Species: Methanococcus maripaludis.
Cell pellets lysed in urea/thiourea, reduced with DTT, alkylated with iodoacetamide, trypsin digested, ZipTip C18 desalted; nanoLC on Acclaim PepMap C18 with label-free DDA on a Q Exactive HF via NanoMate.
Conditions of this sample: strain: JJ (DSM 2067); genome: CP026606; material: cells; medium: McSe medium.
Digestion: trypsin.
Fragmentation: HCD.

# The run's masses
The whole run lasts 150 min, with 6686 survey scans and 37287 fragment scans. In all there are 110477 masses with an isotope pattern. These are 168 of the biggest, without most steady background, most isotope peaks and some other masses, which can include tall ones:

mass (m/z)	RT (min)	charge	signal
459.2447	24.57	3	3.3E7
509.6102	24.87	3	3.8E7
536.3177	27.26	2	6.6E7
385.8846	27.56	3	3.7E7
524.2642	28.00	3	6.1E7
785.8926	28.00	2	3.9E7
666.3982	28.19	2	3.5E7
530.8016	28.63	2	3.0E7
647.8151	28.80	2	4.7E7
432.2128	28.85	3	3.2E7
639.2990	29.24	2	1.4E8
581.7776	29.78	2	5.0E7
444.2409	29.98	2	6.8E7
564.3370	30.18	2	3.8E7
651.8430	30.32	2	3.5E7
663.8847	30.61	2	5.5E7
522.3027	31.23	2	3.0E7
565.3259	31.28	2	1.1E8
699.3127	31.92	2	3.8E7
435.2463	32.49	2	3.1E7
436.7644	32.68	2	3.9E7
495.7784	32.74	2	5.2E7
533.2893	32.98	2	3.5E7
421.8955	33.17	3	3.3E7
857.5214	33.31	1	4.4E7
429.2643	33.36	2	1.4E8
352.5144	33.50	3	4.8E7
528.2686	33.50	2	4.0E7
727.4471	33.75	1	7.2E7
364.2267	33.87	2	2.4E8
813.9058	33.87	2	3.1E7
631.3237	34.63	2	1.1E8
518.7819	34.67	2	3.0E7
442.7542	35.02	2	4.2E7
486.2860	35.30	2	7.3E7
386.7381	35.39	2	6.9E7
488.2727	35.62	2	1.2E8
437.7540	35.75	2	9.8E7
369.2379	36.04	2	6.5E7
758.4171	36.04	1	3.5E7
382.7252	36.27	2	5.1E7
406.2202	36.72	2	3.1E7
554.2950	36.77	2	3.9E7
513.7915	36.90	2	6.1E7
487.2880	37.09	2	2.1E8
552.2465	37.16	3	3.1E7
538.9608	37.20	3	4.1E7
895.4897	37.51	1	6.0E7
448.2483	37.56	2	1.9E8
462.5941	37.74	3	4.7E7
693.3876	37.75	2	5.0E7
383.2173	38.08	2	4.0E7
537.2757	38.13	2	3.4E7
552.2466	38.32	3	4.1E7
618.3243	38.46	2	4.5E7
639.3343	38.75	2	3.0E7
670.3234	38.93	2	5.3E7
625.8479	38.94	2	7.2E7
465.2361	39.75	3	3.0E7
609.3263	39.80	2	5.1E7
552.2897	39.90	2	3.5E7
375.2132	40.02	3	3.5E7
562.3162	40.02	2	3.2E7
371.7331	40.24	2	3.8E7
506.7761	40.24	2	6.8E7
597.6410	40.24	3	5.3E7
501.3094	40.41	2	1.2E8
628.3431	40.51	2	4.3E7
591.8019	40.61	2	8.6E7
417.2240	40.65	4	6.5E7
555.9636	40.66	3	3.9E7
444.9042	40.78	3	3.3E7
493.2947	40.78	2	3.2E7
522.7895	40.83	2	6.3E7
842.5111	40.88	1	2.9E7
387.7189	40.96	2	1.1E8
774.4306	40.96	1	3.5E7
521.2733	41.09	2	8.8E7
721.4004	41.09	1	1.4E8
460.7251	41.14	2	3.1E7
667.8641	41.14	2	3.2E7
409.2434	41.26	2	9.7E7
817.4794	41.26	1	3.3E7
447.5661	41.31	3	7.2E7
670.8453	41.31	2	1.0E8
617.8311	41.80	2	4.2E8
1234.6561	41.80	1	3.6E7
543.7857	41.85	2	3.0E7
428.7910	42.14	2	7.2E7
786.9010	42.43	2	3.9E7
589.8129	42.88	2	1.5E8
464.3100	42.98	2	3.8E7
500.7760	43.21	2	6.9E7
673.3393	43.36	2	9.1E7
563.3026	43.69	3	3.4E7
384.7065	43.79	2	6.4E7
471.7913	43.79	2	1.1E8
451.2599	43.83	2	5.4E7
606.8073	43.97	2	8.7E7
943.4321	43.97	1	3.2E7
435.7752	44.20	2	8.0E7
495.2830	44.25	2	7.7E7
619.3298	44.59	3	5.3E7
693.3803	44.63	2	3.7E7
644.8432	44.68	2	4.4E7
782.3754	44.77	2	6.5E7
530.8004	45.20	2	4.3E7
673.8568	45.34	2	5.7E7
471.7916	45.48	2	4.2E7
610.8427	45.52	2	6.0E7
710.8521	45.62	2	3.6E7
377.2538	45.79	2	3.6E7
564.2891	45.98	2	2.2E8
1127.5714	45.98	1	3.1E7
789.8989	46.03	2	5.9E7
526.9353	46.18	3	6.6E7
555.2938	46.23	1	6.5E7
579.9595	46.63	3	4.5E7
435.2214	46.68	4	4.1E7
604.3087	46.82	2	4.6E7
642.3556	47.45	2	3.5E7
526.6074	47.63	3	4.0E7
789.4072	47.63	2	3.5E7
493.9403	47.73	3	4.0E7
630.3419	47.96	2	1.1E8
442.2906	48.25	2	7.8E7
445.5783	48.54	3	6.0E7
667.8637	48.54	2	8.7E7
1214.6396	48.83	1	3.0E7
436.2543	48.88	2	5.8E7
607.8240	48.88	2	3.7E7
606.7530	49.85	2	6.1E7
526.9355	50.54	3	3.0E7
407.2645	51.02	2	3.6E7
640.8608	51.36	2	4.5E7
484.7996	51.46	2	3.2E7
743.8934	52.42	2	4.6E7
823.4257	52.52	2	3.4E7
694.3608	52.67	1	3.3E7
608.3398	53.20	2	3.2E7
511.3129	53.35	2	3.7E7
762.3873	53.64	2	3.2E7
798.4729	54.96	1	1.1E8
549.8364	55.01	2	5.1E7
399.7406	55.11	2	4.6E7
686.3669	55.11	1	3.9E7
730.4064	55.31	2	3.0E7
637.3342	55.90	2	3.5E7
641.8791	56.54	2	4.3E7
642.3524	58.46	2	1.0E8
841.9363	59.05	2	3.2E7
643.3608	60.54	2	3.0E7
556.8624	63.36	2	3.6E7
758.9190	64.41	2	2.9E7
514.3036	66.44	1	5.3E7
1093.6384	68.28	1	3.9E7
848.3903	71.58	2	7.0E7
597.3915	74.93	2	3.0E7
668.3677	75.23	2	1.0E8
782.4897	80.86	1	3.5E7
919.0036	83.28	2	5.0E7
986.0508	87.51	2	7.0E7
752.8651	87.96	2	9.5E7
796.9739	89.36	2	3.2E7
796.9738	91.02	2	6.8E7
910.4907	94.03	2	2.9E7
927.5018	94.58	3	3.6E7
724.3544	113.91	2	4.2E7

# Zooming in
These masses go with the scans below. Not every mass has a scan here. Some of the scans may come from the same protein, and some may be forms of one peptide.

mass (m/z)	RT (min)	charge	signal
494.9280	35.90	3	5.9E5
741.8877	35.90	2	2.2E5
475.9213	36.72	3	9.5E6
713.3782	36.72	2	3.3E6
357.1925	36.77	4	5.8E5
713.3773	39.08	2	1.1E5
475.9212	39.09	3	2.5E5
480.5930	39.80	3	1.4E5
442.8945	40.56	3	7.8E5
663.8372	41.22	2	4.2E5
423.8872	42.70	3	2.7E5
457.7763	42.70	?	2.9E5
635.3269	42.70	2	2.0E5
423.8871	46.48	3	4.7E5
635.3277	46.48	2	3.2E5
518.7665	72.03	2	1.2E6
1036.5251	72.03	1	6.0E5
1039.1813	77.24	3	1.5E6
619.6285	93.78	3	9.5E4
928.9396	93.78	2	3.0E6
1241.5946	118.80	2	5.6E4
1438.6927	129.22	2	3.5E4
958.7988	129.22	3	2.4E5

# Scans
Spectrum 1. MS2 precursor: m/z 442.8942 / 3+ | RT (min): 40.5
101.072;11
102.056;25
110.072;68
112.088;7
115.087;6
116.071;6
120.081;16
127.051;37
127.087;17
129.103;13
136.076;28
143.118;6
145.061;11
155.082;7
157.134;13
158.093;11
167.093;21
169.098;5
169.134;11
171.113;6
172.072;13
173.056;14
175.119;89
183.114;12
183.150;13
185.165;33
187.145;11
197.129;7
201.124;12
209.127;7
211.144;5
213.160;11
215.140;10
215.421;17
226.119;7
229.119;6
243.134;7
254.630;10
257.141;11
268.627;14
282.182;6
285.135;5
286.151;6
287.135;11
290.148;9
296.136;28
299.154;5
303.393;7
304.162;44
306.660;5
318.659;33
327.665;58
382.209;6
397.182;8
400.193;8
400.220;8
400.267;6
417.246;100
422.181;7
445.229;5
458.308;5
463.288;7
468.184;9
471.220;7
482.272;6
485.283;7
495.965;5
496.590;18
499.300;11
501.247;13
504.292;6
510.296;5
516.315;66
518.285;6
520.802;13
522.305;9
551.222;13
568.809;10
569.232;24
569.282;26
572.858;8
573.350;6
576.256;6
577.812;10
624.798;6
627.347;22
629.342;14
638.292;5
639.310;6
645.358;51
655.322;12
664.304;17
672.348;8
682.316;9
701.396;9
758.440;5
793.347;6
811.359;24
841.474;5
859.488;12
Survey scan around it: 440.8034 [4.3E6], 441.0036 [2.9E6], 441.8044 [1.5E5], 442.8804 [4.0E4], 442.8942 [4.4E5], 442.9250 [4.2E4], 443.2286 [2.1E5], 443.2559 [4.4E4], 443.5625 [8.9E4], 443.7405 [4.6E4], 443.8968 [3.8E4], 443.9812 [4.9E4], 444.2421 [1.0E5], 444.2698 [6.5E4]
Match: GDTH[+57.0215]TIEVLER
Confidence in the match: 70%
Lower-ranked matches: something unlisted [30%]
Marked peaks: y1 at 175.119, y2 at 304.162, y3 at 417.246, y3++ at 209.127, y4 at 516.315, y5 at 645.358, y6 at 758.440, y7 at 859.488, y9++ at 577.812, b2 at 173.056, b4 at 468.184, b5 at 569.232, b6 at 682.316, b7 at 811.359, y1-NH3 at 158.093, y2-H2O at 286.151, y2-NH3 at 287.135, y3-NH3 at 400.220, y5-H2O at 627.347, y7-H2O at 841.474, y8-H2O++ at 518.285, y9-H2O++ at 568.809, b5-H2O at 551.222, b6-H2O at 664.304, b7-H2O at 793.347, b7-H2O++ at 397.182, a2 at 145.061, int. VL-CO at 185.165, int. TI-CO at 187.145, int. TI-H2O at 197.129, int. EV-CO at 201.124, int. VL at 213.160, int. TI at 215.140, int. EV at 229.119, int. IE at 243.134, int. TH[+57.0215] at 296.136, imm E at 102.056, imm H at 110.072, imm R-NH3 at 112.088

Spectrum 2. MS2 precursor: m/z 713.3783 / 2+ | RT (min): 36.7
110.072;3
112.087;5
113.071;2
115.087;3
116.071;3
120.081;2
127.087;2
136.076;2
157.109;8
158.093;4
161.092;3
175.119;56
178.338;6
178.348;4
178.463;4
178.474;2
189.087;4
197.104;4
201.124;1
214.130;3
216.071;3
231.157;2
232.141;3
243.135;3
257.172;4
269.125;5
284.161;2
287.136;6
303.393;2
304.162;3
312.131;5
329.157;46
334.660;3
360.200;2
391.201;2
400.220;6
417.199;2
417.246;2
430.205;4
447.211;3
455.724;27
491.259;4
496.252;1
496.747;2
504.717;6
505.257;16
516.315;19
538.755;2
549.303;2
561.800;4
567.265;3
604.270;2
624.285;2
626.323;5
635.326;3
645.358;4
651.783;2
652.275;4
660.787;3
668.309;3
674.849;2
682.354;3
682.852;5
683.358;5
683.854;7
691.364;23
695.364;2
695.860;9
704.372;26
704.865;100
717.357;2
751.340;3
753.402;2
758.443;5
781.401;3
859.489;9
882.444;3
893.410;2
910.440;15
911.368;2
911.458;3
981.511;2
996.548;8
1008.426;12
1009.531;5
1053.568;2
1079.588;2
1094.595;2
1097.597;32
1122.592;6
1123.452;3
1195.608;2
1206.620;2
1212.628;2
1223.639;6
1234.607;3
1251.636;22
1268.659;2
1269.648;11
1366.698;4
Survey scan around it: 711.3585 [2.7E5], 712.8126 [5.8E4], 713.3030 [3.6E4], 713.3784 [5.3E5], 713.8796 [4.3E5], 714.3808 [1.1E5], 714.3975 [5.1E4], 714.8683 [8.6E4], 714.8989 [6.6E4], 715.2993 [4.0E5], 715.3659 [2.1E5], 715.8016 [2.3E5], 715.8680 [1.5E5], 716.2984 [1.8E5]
Match: RGDTHTIEVLER
Confidence in the match: 99%
Marked peaks: y1 at 175.119, y2 at 304.162, y3 at 417.246, y4 at 516.315, y5 at 645.358, y6 at 758.443, y7 at 859.489, y8 at 996.548, y9 at 1097.597, y9++ at 549.303, y10 at 1212.628, y11 at 1269.648, y11++ at 635.326, b2 at 214.130, b3 at 329.157, b4 at 430.205, b5 at 567.265, b6 at 668.309, b6++ at 334.660, b7 at 781.401, b7++ at 391.201, b8 at 910.440, b8++ at 455.724, b9++ at 505.257, b10 at 1122.592, b10++ at 561.800, b11 at 1251.636, b11++ at 626.323, y1-H2O at 157.109, y1-NH3 at 158.093, y2-NH3 at 287.136, y3-NH3 at 400.220, y9-H2O at 1079.588, y10-NH3 at 1195.608, b2-NH3 at 197.104, b3-NH3 at 312.131, b8-NH3 at 893.410, b8-NH3++ at 447.211, b9-H2O++ at 496.252, b9-NH3++ at 496.747, b11-NH3 at 1234.607, a7 at 753.402, a8 at 882.444, a10 at 1094.595, a11 at 1223.639, parent-H2O++ at 704.372, parent-NH3++ at 704.865, int. IE at 243.135, imm H at 110.072, imm R-NH3 at 112.087

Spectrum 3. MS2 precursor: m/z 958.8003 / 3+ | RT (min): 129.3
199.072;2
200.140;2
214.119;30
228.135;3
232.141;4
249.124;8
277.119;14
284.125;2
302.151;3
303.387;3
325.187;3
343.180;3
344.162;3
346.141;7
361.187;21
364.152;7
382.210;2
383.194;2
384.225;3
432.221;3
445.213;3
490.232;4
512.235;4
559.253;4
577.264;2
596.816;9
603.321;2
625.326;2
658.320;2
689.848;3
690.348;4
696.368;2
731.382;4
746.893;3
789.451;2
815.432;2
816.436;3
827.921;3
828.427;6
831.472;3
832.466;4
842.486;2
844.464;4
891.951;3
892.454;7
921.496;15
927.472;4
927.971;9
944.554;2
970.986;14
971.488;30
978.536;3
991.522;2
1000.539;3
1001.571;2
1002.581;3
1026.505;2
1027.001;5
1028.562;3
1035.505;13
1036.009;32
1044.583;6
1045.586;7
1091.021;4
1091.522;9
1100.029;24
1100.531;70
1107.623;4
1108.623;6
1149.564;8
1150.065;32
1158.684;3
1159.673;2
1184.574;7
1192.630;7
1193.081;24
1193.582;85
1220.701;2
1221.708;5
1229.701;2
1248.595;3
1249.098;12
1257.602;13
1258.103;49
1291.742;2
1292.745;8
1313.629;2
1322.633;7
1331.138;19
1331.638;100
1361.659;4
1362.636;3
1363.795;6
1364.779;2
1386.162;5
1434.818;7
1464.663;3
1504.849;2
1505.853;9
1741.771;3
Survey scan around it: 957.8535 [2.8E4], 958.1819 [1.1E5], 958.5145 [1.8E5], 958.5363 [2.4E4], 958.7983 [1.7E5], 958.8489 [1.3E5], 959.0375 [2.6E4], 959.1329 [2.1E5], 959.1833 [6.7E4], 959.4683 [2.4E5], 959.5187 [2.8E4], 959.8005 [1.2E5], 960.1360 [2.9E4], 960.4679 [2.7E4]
Match: NVFESVEESAQYIADRDYNWLIGR
Confidence in the match: 99%
Marked peaks: y2 at 232.141, y7 at 921.496, y9 at 1192.630, y9++ at 596.816, y11++ at 689.848, y13++ at 827.921, y14++ at 891.951, y15++ at 927.472, y16++ at 970.986, y17++ at 1035.505, y18++ at 1100.029, y19++ at 1149.564, y20++ at 1193.081, y21++ at 1257.602, y22++ at 1331.138, b2 at 214.119, b3 at 361.187, b4 at 490.232, b5 at 577.264, y11-NH3 at 1361.659, y17-H2O++ at 1026.505, y17-NH3++ at 1027.001, y18-H2O++ at 1091.021, y18-NH3++ at 1091.522, y20-NH3++ at 1184.574, y21-H2O++ at 1248.595, y21-NH3++ at 1249.098, y22-NH3++ at 1322.633, b3-H2O at 343.180, b3-NH3 at 344.162, b5-H2O at 559.253, b6-H2O at 658.320, int. FES-H2O at 346.141, int. FES at 364.152, y11++ isotope at 690.348, y15++ isotope at 927.971, y16++ isotope at 971.488, y17++ isotope at 1036.009
Apparently also in the isolation window: GPTGVAAAAIYIASVLQGTR, 2+, precursor 958.54. Ions: b9 at 696.368, y8 at 831.472, y9 at 944.554, y10 at 1107.623, y11 at 1220.701, y12 at 1291.742, y15 at 1504.849

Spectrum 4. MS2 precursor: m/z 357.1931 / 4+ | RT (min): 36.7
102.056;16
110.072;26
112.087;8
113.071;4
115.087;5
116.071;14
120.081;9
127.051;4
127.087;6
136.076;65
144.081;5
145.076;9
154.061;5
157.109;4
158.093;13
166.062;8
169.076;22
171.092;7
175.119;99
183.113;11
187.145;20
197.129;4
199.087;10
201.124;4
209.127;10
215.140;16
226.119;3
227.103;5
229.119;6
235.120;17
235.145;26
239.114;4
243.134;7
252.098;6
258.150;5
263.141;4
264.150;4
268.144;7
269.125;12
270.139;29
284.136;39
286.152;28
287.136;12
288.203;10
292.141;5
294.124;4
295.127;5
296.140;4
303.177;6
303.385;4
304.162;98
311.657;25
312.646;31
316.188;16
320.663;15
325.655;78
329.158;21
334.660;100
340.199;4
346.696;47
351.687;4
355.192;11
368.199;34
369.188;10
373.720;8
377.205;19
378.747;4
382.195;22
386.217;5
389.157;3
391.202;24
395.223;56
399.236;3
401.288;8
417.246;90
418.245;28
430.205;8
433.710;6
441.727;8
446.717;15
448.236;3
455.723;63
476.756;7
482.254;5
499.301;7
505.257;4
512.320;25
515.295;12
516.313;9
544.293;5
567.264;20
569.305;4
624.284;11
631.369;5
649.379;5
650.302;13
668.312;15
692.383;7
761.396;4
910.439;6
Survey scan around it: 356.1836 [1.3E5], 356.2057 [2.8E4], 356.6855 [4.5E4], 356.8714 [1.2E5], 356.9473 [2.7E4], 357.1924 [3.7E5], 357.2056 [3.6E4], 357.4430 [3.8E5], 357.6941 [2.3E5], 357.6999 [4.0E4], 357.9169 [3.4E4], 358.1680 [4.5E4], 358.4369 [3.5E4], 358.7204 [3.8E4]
Same neutral mass as scan 2, in a different charge state and at about the same time. The peaks in common include scan 2's b7++, b8, b8++, b9++, y1, y2, y3 and y4.
Match: RGDTHTIEVLER
Confidence in the match: 99%
Marked peaks: y1 at 175.119, y2 at 304.162, y3 at 417.246, y3++ at 209.127, y4 at 516.313, b3 at 329.158, b4 at 430.205, b5 at 567.264, b5++ at 284.136, b6 at 668.312, b6++ at 334.660, b7++ at 391.202, b8 at 910.439, b8++ at 455.723, b9++ at 505.257, y1-H2O at 157.109, y1-NH3 at 158.093, y2-H2O at 286.152, y2-NH3 at 287.136, y3-H2O at 399.236, b6-H2O at 650.302, b6-H2O++ at 325.655, b7-H2O++ at 382.195, b8-H2O++ at 446.717, int. TI-CO at 187.145, int. TI-H2O at 197.129, int. EV-CO at 201.124, int. TI at 215.140, int. EV at 229.119, int. TH at 239.114, int. IE at 243.134, imm E at 102.056, imm H at 110.072, imm R-NH3 at 112.087

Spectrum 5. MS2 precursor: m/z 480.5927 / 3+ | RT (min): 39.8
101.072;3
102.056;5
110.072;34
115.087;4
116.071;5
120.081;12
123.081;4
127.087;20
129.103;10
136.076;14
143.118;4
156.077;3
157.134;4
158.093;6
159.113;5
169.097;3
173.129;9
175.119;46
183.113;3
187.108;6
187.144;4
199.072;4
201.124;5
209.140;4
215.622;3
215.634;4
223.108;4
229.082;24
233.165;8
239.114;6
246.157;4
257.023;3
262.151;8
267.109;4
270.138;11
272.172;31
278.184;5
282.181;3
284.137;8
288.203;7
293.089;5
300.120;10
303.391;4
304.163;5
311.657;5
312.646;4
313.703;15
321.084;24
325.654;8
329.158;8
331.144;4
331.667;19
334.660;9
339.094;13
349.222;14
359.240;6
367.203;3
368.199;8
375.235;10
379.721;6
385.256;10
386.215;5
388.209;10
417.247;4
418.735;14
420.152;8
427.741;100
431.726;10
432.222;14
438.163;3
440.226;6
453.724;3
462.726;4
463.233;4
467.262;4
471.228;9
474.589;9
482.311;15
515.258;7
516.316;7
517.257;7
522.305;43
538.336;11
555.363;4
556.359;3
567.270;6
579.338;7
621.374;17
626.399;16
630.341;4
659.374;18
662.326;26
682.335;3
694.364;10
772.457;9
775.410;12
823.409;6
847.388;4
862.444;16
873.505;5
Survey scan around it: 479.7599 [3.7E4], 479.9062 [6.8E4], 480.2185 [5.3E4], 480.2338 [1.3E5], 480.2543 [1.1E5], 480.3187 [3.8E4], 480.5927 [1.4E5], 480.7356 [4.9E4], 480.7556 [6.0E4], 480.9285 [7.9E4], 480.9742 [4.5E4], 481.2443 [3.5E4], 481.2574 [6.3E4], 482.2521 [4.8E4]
Compared with scan 4, the neutral mass is about 14.01 Da heavier. Shared peaks include scan 4's b3, b5, b5++, b6++, y1, y2, y3 and y4.
Match: RGDTHTIE[+14.0157]VLER
Confidence in the match: 90%
Marked peaks: y1 at 175.119, y2 at 304.163, y3 at 417.247, y4 at 516.316, y5 at 659.374, y6 at 772.457, y7 at 873.505, b3 at 329.158, b5 at 567.270, b5++ at 284.137, b6++ at 334.660, y1-NH3 at 158.093, b3-H2O++ at 156.077, b6-H2O++ at 325.654, b8-H2O++ at 453.724, parent-H2O+++ at 474.589, imm E at 102.056, imm H at 110.072

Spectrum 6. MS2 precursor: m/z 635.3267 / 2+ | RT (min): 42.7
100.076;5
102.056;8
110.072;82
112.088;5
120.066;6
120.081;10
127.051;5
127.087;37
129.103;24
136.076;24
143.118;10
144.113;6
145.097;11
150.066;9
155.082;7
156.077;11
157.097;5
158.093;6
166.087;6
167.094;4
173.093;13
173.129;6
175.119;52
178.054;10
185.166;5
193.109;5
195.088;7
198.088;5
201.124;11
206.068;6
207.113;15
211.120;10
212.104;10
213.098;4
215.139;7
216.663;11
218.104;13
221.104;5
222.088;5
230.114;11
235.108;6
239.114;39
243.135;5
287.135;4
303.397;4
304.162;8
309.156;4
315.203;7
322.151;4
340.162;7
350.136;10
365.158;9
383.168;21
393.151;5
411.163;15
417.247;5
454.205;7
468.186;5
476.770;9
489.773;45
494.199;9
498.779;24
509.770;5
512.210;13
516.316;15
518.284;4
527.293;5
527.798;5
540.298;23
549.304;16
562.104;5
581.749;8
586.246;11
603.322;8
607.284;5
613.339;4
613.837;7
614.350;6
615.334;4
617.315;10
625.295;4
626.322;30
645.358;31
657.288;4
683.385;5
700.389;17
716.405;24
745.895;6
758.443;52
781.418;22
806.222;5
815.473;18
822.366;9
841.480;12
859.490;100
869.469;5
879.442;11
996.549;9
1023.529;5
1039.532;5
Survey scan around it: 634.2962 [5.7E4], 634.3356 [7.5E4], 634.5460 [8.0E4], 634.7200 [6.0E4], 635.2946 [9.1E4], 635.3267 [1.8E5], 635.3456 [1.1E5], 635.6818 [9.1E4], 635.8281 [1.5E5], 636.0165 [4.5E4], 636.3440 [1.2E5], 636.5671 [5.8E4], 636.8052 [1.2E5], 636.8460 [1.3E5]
Compared with scan 2, this peptide measures about 156.10 Da lighter. Shared peaks include that scan's y2, y3, y4, y5, y6, y7, y8 and y9++. Moved by the same mass: that scan's b5 to 411.163 (b4 here), b6 to 512.210 (b5 here), b7 to 625.295 (b6 here).
Match: GDTHTIEVLER
Confidence in the match: 99%
Marked peaks: y1 at 175.119, y2 at 304.162, y3 at 417.247, y4 at 516.316, y5 at 645.358, y6 at 758.443, y7 at 859.490, y8 at 996.549, y8++ at 498.779, y9++ at 549.304, b4 at 411.163, b5 at 512.210, b6 at 625.295, y1-NH3 at 158.093, y2-NH3 at 287.135, y7-H2O at 841.480, y8-H2O++ at 489.773, y9-H2O++ at 540.298, b4-H2O at 393.151, b5-H2O at 494.199, b6-H2O at 607.284, a4 at 383.168, parent-H2O++ at 626.322, int. TH-CO at 211.120, int. TI at 215.139, int. TH-H2O at 221.104, int. TH at 239.114, int. IE at 243.135, int. THT-H2O at 322.151, int. THT at 340.162, imm E at 102.056, imm H at 110.072, imm R-NH3 at 112.088

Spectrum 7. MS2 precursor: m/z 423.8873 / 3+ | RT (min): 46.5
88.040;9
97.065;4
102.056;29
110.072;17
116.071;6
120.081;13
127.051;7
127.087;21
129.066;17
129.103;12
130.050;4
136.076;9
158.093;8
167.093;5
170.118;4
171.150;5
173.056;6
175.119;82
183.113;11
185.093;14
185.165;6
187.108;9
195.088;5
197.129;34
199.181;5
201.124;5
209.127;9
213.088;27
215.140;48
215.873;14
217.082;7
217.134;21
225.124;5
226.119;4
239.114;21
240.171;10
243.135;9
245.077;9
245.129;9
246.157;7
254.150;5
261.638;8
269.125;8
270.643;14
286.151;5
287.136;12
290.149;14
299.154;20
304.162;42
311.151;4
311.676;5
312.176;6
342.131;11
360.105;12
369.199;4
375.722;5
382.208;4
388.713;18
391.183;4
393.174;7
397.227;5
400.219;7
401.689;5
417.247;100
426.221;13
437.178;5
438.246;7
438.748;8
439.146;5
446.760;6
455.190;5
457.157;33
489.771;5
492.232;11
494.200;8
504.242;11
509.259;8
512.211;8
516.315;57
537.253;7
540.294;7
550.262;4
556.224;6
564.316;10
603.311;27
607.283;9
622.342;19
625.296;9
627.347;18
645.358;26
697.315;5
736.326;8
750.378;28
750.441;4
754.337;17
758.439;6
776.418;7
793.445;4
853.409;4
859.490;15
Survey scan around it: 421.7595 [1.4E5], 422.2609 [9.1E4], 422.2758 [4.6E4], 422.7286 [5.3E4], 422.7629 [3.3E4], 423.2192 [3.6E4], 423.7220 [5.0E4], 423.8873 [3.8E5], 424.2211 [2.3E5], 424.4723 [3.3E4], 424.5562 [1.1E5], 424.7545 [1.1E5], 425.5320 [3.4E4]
Same neutral mass as scan 6, at another charge, but 4 min later. The peaks in common include scan 6's b6, y1, y2, y3, y4, y5, y6 and y7.
Match: GDTHTIEVLER
Confidence in the match: 99%
Marked peaks: y1 at 175.119, y2 at 304.162, y3 at 417.247, y3++ at 209.127, y4 at 516.315, y5 at 645.358, y6 at 758.439, y7 at 859.490, b2 at 173.056, b5 at 512.211, b6 at 625.296, b7 at 754.337, b8 at 853.409, y1-NH3 at 158.093, y2-H2O at 286.151, y2-NH3 at 287.136, y3-NH3 at 400.219, y5-H2O at 627.347, y8-H2O++ at 489.771, y9-H2O++ at 540.294, b5-H2O at 494.200, b6-H2O at 607.283, b7-H2O at 736.326, int. DTHT at 455.190, imm D at 88.040, imm E at 102.056, imm H at 110.072

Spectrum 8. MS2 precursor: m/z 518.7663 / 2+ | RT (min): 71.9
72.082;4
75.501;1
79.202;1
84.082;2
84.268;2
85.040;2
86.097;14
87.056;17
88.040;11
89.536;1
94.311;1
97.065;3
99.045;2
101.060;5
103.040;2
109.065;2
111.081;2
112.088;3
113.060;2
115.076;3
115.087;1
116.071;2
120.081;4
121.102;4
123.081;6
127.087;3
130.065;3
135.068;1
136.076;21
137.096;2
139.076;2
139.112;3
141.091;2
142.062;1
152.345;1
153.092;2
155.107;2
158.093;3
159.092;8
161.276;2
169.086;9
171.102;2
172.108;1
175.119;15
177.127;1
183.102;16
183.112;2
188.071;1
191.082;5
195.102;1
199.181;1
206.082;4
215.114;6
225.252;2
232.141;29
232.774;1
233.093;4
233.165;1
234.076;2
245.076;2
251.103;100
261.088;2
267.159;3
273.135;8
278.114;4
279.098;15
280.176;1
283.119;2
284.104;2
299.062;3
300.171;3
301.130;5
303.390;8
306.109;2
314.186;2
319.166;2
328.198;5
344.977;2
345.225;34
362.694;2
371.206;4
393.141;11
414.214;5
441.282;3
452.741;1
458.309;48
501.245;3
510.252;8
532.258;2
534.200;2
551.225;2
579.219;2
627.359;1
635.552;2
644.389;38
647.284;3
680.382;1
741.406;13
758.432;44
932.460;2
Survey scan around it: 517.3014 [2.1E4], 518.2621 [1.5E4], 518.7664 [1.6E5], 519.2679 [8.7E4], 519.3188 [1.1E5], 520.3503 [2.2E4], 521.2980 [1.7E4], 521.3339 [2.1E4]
Match: DYNWLIGR
Confidence in the match: 99%
Marked peaks: y1 at 175.119, y2 at 232.141, y3 at 345.225, y4 at 458.309, y5 at 644.389, y6 at 758.432, b2 at 279.098, b3 at 393.141, b4 at 579.219, y1-NH3 at 158.093, y2-NH3 at 215.114, y3-NH3 at 328.198, y4-NH3 at 441.282, y5-NH3 at 627.359, y5-NH3++ at 314.186, y6-NH3 at 741.406, y6-NH3++ at 371.206, y7-NH3++ at 452.741, b2-H2O at 261.088, a1 at 88.040, a2 at 251.103, a4 at 551.225, parent-NH3++ at 510.252, int. NW-CO at 273.135, int. YN at 278.114, int. WL at 300.171, int. NW at 301.130, int. NWL at 414.214, imm L/I at 86.097, imm N at 87.056, imm R-NH3 at 112.088, imm Y at 136.076, imm W at 159.092

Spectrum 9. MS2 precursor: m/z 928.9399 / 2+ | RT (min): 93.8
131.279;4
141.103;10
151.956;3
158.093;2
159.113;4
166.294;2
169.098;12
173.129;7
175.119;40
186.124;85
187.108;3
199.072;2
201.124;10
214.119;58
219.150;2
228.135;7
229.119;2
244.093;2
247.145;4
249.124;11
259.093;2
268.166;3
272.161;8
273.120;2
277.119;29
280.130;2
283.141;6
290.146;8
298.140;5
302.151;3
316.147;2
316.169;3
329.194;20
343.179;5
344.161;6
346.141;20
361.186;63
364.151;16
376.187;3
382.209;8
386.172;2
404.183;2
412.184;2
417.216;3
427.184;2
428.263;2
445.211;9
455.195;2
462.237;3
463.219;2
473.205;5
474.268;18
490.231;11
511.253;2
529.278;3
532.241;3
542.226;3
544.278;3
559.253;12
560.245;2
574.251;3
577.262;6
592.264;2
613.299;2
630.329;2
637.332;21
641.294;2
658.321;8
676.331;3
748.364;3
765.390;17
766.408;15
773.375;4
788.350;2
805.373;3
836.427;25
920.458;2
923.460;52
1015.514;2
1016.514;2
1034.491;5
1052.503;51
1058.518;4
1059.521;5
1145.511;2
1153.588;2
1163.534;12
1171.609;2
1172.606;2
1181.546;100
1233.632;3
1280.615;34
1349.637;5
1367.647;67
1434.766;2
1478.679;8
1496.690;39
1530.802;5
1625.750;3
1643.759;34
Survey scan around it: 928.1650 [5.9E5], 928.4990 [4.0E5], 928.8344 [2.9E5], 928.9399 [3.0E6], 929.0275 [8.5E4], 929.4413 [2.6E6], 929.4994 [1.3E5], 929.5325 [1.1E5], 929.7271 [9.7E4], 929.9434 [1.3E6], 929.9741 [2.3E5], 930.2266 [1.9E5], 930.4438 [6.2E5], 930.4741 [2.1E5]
Relative to scan 3, this peptide measures about 1017.51 Da lighter. Recurring here: scan 3's b2, b3, b4 and b5. Shifted by that mass, divided by the ion's charge: that scan's y9 to 175.119 (y1 here), y16++ to 462.237 (y8++ here).
Match: NVFESVEESAQYIADR
Confidence in the match: 99%
Marked peaks: y1 at 175.119, y2 at 290.146, y4 at 474.268, y5 at 637.332, y6 at 765.390, y7 at 836.427, y8 at 923.460, y8++ at 462.237, y9 at 1052.503, y10 at 1181.546, y11 at 1280.615, y12 at 1367.647, y14 at 1643.759, b2 at 214.119, b3 at 361.186, b4 at 490.231, b5 at 577.262, b6 at 676.331, b7 at 805.373, b13 at 1496.690, y1-NH3 at 158.093, y2-NH3 at 273.120, y6-NH3 at 748.364, y9-H2O at 1034.491, y10-H2O at 1163.534, y12-H2O at 1349.637, y14-H2O at 1625.750, b3-H2O at 343.179, b3-NH3 at 344.161, b4-NH3 at 473.205, b5-H2O at 559.253, b6-H2O at 658.321, b7-NH3 at 788.350, b13-H2O at 1478.679, a2 at 186.124, int. SV-CO at 159.113, int. SV-H2O at 169.098, int. SV at 187.108, int. VE-CO at 201.124, int. VF-CO at 219.150, int. VE at 229.119, int. VF at 247.145, int. FE-CO at 249.124, int. EE at 259.093, int. FE at 277.119, int. FES-H2O at 346.141, int. FES at 364.151, int. VFE at 376.187, int. VFES at 463.219

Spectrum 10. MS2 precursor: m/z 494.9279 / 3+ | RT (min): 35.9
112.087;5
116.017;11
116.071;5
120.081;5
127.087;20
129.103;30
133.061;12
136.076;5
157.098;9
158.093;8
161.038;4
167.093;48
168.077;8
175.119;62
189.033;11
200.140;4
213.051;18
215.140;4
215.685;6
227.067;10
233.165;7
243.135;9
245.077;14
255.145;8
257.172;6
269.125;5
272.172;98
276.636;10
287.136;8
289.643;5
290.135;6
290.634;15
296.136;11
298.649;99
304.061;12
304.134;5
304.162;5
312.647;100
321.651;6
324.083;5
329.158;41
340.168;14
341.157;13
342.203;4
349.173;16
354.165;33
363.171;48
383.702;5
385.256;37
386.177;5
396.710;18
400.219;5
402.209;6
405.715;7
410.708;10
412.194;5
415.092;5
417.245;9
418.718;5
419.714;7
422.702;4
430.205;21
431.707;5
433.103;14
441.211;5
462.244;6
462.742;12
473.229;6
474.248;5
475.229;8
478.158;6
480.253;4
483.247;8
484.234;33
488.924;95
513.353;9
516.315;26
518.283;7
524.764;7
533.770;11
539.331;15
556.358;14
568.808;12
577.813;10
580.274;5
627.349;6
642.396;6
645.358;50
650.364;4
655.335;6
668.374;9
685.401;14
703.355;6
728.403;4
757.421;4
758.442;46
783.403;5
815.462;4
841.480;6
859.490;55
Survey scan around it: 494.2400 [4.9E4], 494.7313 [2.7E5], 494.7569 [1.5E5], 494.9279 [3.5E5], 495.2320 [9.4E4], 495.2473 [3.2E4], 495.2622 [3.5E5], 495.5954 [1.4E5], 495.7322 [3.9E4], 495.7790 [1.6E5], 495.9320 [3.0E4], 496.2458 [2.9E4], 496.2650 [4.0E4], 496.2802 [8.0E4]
Against scan 4, this peptide measures about 57.02 Da heavier. Shared peaks include scan 4's b3, b4, y1, y2, y3 and y4. Shifted by that mass, divided by the ion's charge: scan 4's b5++ to 312.647, b6++ to 363.171, b7++ to 419.714, b8++ to 484.234, b9++ to 533.770.
Match: RGDTH[+57.0215]TIEVLER
Confidence in the match: 90%
Marked peaks: y1 at 175.119, y2 at 304.162, y3 at 417.245, y4 at 516.315, y5 at 645.358, y6 at 758.442, y7 at 859.490, y9++ at 577.813, b3 at 329.158, b4 at 430.205, b5++ at 312.647, b6++ at 363.171, b7++ at 419.714, b8++ at 484.234, b9++ at 533.770, y1-NH3 at 158.093, y2-NH3 at 287.136, y3-NH3 at 400.219, y5-H2O at 627.349, y7-H2O at 841.480, y8-H2O++ at 518.283, y9-H2O++ at 568.808, b4-H2O at 412.194, b5-NH3++ at 304.134, b6-H2O++ at 354.165, b7-H2O++ at 410.708, b8-H2O++ at 475.229, b9-H2O++ at 524.764, a4 at 402.209, parent-H2O+++ at 488.924, int. TI at 215.140, int. IE at 243.135, int. TH[+57.0215] at 296.136, int. IEV at 342.203, imm R-NH3 at 112.087

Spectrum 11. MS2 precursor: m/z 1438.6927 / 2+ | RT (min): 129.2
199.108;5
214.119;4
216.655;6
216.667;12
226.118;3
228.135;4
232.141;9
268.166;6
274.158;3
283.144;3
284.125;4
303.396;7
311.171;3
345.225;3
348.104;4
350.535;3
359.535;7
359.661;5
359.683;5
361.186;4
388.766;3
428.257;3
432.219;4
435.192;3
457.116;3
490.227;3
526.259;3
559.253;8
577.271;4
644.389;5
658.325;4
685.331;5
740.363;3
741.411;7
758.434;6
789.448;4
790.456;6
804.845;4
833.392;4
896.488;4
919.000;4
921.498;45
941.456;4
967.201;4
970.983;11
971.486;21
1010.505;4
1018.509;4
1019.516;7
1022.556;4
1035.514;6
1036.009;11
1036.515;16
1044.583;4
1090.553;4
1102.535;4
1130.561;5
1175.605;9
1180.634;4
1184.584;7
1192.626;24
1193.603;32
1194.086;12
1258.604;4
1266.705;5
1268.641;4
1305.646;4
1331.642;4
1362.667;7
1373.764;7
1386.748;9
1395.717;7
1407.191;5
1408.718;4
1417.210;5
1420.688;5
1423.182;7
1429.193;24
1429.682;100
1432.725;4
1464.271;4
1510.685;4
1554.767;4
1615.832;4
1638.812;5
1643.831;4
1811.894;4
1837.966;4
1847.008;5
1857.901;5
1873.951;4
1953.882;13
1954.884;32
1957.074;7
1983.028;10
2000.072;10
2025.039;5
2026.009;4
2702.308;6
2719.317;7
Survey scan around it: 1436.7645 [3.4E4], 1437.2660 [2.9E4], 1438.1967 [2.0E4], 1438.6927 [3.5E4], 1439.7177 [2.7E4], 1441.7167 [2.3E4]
Match: NVFESVEESAQYIADRDYNWLIGR with an M+2 precursor
Confidence in the match: 90%
Lower-ranked matches: NVFESVEESAQ[+0.9840]YIADRDYNWLIGR with an M+1 precursor [5%]
Marked peaks under the best match: y2 at 232.141, y3 at 345.225, y5 at 644.389, y6 at 758.434, y7 at 921.498, y8 at 1036.515, y9 at 1192.626, y16++ at 970.983, y17++ at 1035.514, b2 at 214.119, b3 at 361.186, b4 at 490.227, b5 at 577.271, b17 at 1953.882, y6-NH3 at 741.411, y8-H2O at 1018.509, y9-NH3 at 1175.605, y20-NH3++ at 1184.584, b5-H2O at 559.253, b6-H2O at 658.325, parent-NH3++ at 1429.193, y16++ isotope at 971.486, y8-H2O isotope at 1019.516, y17++ isotope at 1036.009, b17 isotope at 1954.884

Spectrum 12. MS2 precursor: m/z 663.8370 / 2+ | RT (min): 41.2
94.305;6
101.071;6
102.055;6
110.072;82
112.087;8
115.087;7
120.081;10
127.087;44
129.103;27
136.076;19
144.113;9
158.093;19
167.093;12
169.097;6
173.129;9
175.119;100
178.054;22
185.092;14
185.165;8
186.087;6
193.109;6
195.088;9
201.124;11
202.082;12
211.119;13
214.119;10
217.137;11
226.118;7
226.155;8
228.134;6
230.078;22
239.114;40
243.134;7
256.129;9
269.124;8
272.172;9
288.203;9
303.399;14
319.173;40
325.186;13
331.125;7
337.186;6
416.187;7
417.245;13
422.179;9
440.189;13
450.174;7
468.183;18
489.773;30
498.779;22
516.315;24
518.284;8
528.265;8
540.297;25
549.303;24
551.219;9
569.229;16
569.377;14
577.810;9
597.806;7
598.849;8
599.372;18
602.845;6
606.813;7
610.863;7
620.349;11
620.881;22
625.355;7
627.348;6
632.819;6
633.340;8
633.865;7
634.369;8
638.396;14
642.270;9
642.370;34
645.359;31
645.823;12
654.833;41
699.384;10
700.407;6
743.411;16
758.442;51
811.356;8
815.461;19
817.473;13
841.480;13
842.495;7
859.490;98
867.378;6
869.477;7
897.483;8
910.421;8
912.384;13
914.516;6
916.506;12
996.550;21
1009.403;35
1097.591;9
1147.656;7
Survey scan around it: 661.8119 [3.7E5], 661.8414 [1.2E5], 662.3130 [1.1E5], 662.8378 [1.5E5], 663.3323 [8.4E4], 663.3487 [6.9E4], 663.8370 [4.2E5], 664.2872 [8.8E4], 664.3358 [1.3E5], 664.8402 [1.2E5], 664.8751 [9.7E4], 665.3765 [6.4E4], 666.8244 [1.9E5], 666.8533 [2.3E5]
Against scan 7, this peptide measures about 57.02 Da heavier. Shared peaks include that scan's y1, y3, y4, y5, y6 and y7. Shifted by that mass: that scan's b2 to 230.078, b5 to 569.229, b7 to 811.356, b8 to 910.421.
Match: [+57.0215]-GDTHTIEVLER
Confidence in the match: 85%
Lower-ranked matches: something unlisted [15%]
Marked peaks: y1 at 175.119, y3 at 417.245, y4 at 516.315, y5 at 645.359, y6 at 758.442, y7 at 859.490, y8 at 996.550, y8++ at 498.779, y9 at 1097.591, y9++ at 549.303, y10++ at 606.813, b2 at 230.078, b3 at 331.125, b4 at 468.183, b5 at 569.229, b7 at 811.356, b8 at 910.421, y1-NH3 at 158.093, y5-H2O at 627.348, y7-H2O at 841.480, y8-H2O++ at 489.773, y9-H2O++ at 540.297, y10-H2O++ at 597.806, b4-H2O at 450.174, b5-H2O at 551.219, a2 at 202.082, a4 at 440.189, parent-H2O++ at 654.833, int. TH-CO at 211.119, int. TH at 239.114, int. IE at 243.134, imm E at 102.055, imm H at 110.072, imm R-NH3 at 112.087

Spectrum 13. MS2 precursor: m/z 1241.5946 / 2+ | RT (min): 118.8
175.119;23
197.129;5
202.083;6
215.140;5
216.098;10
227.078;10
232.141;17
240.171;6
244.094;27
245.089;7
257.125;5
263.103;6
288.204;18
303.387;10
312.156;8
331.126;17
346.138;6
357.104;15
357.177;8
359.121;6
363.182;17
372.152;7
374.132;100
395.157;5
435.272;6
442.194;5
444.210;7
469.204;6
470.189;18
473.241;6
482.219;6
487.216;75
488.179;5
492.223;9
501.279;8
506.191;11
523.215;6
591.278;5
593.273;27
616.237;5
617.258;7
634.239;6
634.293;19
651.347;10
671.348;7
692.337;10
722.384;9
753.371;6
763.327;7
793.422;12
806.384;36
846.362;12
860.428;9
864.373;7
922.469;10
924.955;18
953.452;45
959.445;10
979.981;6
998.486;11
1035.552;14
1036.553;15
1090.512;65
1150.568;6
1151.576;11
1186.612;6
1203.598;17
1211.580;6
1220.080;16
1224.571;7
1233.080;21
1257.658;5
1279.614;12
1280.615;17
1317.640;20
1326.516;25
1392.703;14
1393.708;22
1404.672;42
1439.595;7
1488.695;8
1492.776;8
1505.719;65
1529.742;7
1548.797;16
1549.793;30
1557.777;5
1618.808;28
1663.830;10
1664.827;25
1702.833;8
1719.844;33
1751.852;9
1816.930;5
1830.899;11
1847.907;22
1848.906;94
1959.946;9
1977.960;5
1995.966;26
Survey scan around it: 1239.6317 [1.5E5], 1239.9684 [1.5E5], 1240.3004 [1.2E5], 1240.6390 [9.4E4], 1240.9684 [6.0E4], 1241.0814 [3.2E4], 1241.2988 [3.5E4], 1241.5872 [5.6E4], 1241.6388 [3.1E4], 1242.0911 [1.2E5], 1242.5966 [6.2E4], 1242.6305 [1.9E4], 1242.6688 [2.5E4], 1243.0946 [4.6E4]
Match: [+43.0058]-SNELFETLTSNIHFNVTEMGR
Confidence in the match: 85%
Lower-ranked matches: something unlisted [15%]
Marked peaks: y1 at 175.119, y2 at 232.141, y3 at 363.182, y4 at 492.223, y5 at 593.273, y6 at 692.337, y7 at 806.384, y8 at 953.452, y9 at 1090.512, y10 at 1203.598, y11 at 1317.640, y12 at 1404.672, y13 at 1505.719, y14 at 1618.808, y15 at 1719.844, y15++ at 860.428, y16 at 1848.906, y16++ at 924.955, y17 at 1995.966, y17++ at 998.486, b2 at 245.089, b3 at 374.132, b4 at 487.216, b6 at 763.327, b7 at 864.373, y13-NH3 at 1488.695, y15-NH3 at 1702.833, y16-H2O at 1830.899, y17-H2O at 1977.960, b2-H2O at 227.078, b3-NH3 at 357.104, b4-H2O at 469.204, b4-NH3 at 470.189, b5-NH3 at 617.258, b7-H2O at 846.362, b8-H2O at 959.445, a3 at 346.138, parent-NH3++ at 1233.080, int. TL-H2O at 197.129, int. SN at 202.083, int. TL at 215.140, int. NE-CO at 216.098, int. NE at 244.094, int. NEL at 357.177, int. NVTE at 444.210

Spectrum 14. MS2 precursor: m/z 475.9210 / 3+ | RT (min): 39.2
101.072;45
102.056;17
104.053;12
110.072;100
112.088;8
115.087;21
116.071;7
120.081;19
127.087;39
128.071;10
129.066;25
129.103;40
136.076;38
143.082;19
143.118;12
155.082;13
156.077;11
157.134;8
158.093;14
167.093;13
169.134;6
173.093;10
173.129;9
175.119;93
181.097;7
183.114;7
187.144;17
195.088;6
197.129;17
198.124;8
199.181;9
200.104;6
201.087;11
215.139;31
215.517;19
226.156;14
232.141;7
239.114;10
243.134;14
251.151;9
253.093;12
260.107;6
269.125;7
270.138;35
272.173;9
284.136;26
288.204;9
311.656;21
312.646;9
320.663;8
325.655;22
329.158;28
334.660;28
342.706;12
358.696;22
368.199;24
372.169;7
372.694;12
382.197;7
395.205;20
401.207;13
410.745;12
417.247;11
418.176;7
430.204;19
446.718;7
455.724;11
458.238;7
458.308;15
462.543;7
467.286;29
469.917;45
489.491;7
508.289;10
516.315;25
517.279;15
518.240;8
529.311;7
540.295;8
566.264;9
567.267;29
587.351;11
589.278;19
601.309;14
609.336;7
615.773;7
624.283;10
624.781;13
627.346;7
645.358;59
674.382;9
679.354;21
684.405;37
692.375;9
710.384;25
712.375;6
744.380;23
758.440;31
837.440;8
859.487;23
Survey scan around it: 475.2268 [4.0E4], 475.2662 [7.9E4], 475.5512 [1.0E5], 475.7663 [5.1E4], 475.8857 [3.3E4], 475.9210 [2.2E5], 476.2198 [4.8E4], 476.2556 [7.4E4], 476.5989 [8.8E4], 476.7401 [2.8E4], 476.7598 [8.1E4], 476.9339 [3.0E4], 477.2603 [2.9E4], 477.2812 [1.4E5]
The same neutral mass as scan 2, in a different charge state, but 3 min later. The peaks in common include scan 2's b6++, b8++, y1, y3, y4, y5, y6 and y7.
Match: RGDTHTIEVLER
Confidence in the match: 99%
Marked peaks: y1 at 175.119, y3 at 417.247, y4 at 516.315, y5 at 645.358, y6 at 758.440, y7 at 859.487, b3 at 329.158, b4 at 430.204, b5 at 567.267, b5++ at 284.136, b6++ at 334.660, b8++ at 455.724, y1-NH3 at 158.093, y5-H2O at 627.346, y9-H2O++ at 540.295, b3-H2O++ at 156.077, b6-H2O++ at 325.655, b7-H2O++ at 382.197, b8-H2O++ at 446.718, parent-H2O+++ at 469.917, imm E at 102.056, imm H at 110.072, imm R-NH3 at 112.088

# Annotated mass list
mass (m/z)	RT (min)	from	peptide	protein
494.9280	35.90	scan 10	RGDTH[+57.0215]TIEVLER	DNA topoisomerase I (A0A2L1CAL8)
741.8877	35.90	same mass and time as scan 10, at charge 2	RGDTH[+57.0215]TIEVLER	DNA topoisomerase I (A0A2L1CAL8)
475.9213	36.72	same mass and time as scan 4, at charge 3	RGDTHTIEVLER	DNA topoisomerase I (A0A2L1CAL8)
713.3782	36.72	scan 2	RGDTHTIEVLER	DNA topoisomerase I (A0A2L1CAL8)
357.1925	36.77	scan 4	RGDTHTIEVLER	DNA topoisomerase I (A0A2L1CAL8)
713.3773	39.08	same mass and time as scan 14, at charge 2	RGDTHTIEVLER	DNA topoisomerase I (A0A2L1CAL8)
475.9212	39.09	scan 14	RGDTHTIEVLER	DNA topoisomerase I (A0A2L1CAL8)
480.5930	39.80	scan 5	RGDTHTIE[+14.0157]VLER	DNA topoisomerase I (A0A2L1CAL8)
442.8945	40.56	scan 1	GDTH[+57.0215]TIEVLER (uncertain)	DNA topoisomerase I (A0A2L1CAL8), if the peptide is right
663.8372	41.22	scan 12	[+57.0215]-GDTHTIEVLER	DNA topoisomerase I (A0A2L1CAL8)
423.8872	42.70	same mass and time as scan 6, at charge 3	GDTHTIEVLER	DNA topoisomerase I (A0A2L1CAL8)
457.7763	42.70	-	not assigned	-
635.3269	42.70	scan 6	GDTHTIEVLER	DNA topoisomerase I (A0A2L1CAL8)
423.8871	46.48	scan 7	GDTHTIEVLER	DNA topoisomerase I (A0A2L1CAL8)
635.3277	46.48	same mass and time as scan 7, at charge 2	GDTHTIEVLER	DNA topoisomerase I (A0A2L1CAL8)
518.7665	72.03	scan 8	DYNWLIGR	DNA topoisomerase I (A0A2L1CAL8)
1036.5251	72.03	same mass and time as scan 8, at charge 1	DYNWLIGR	DNA topoisomerase I (A0A2L1CAL8)
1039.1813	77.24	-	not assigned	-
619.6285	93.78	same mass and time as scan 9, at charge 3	NVFESVEESAQYIADR	DNA topoisomerase I (A0A2L1CAL8)
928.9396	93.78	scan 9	NVFESVEESAQYIADR	DNA topoisomerase I (A0A2L1CAL8)
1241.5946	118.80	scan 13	[+43.0058]-SNELFETLTSNIHFNVTEMGR	DNA topoisomerase I (A0A2L1CAL8)
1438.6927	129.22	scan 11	NVFESVEESAQYIADRDYNWLIGR with an M+2 precursor	DNA topoisomerase I (A0A2L1CAL8)
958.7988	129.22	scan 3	NVFESVEESAQYIADRDYNWLIGR	DNA topoisomerase I (A0A2L1CAL8)

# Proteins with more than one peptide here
- Scans 2, 3, 4, 5, 6, 7, 8, 9, 10, 11, 12, 13 and 14: 6 peptides of DNA topoisomerase I (HNP87_001075, A0A2L1CAL8). These scans cover residues 2-22, 128-139 and 144-167 of its 290 residues. Scan 1 may belong here too.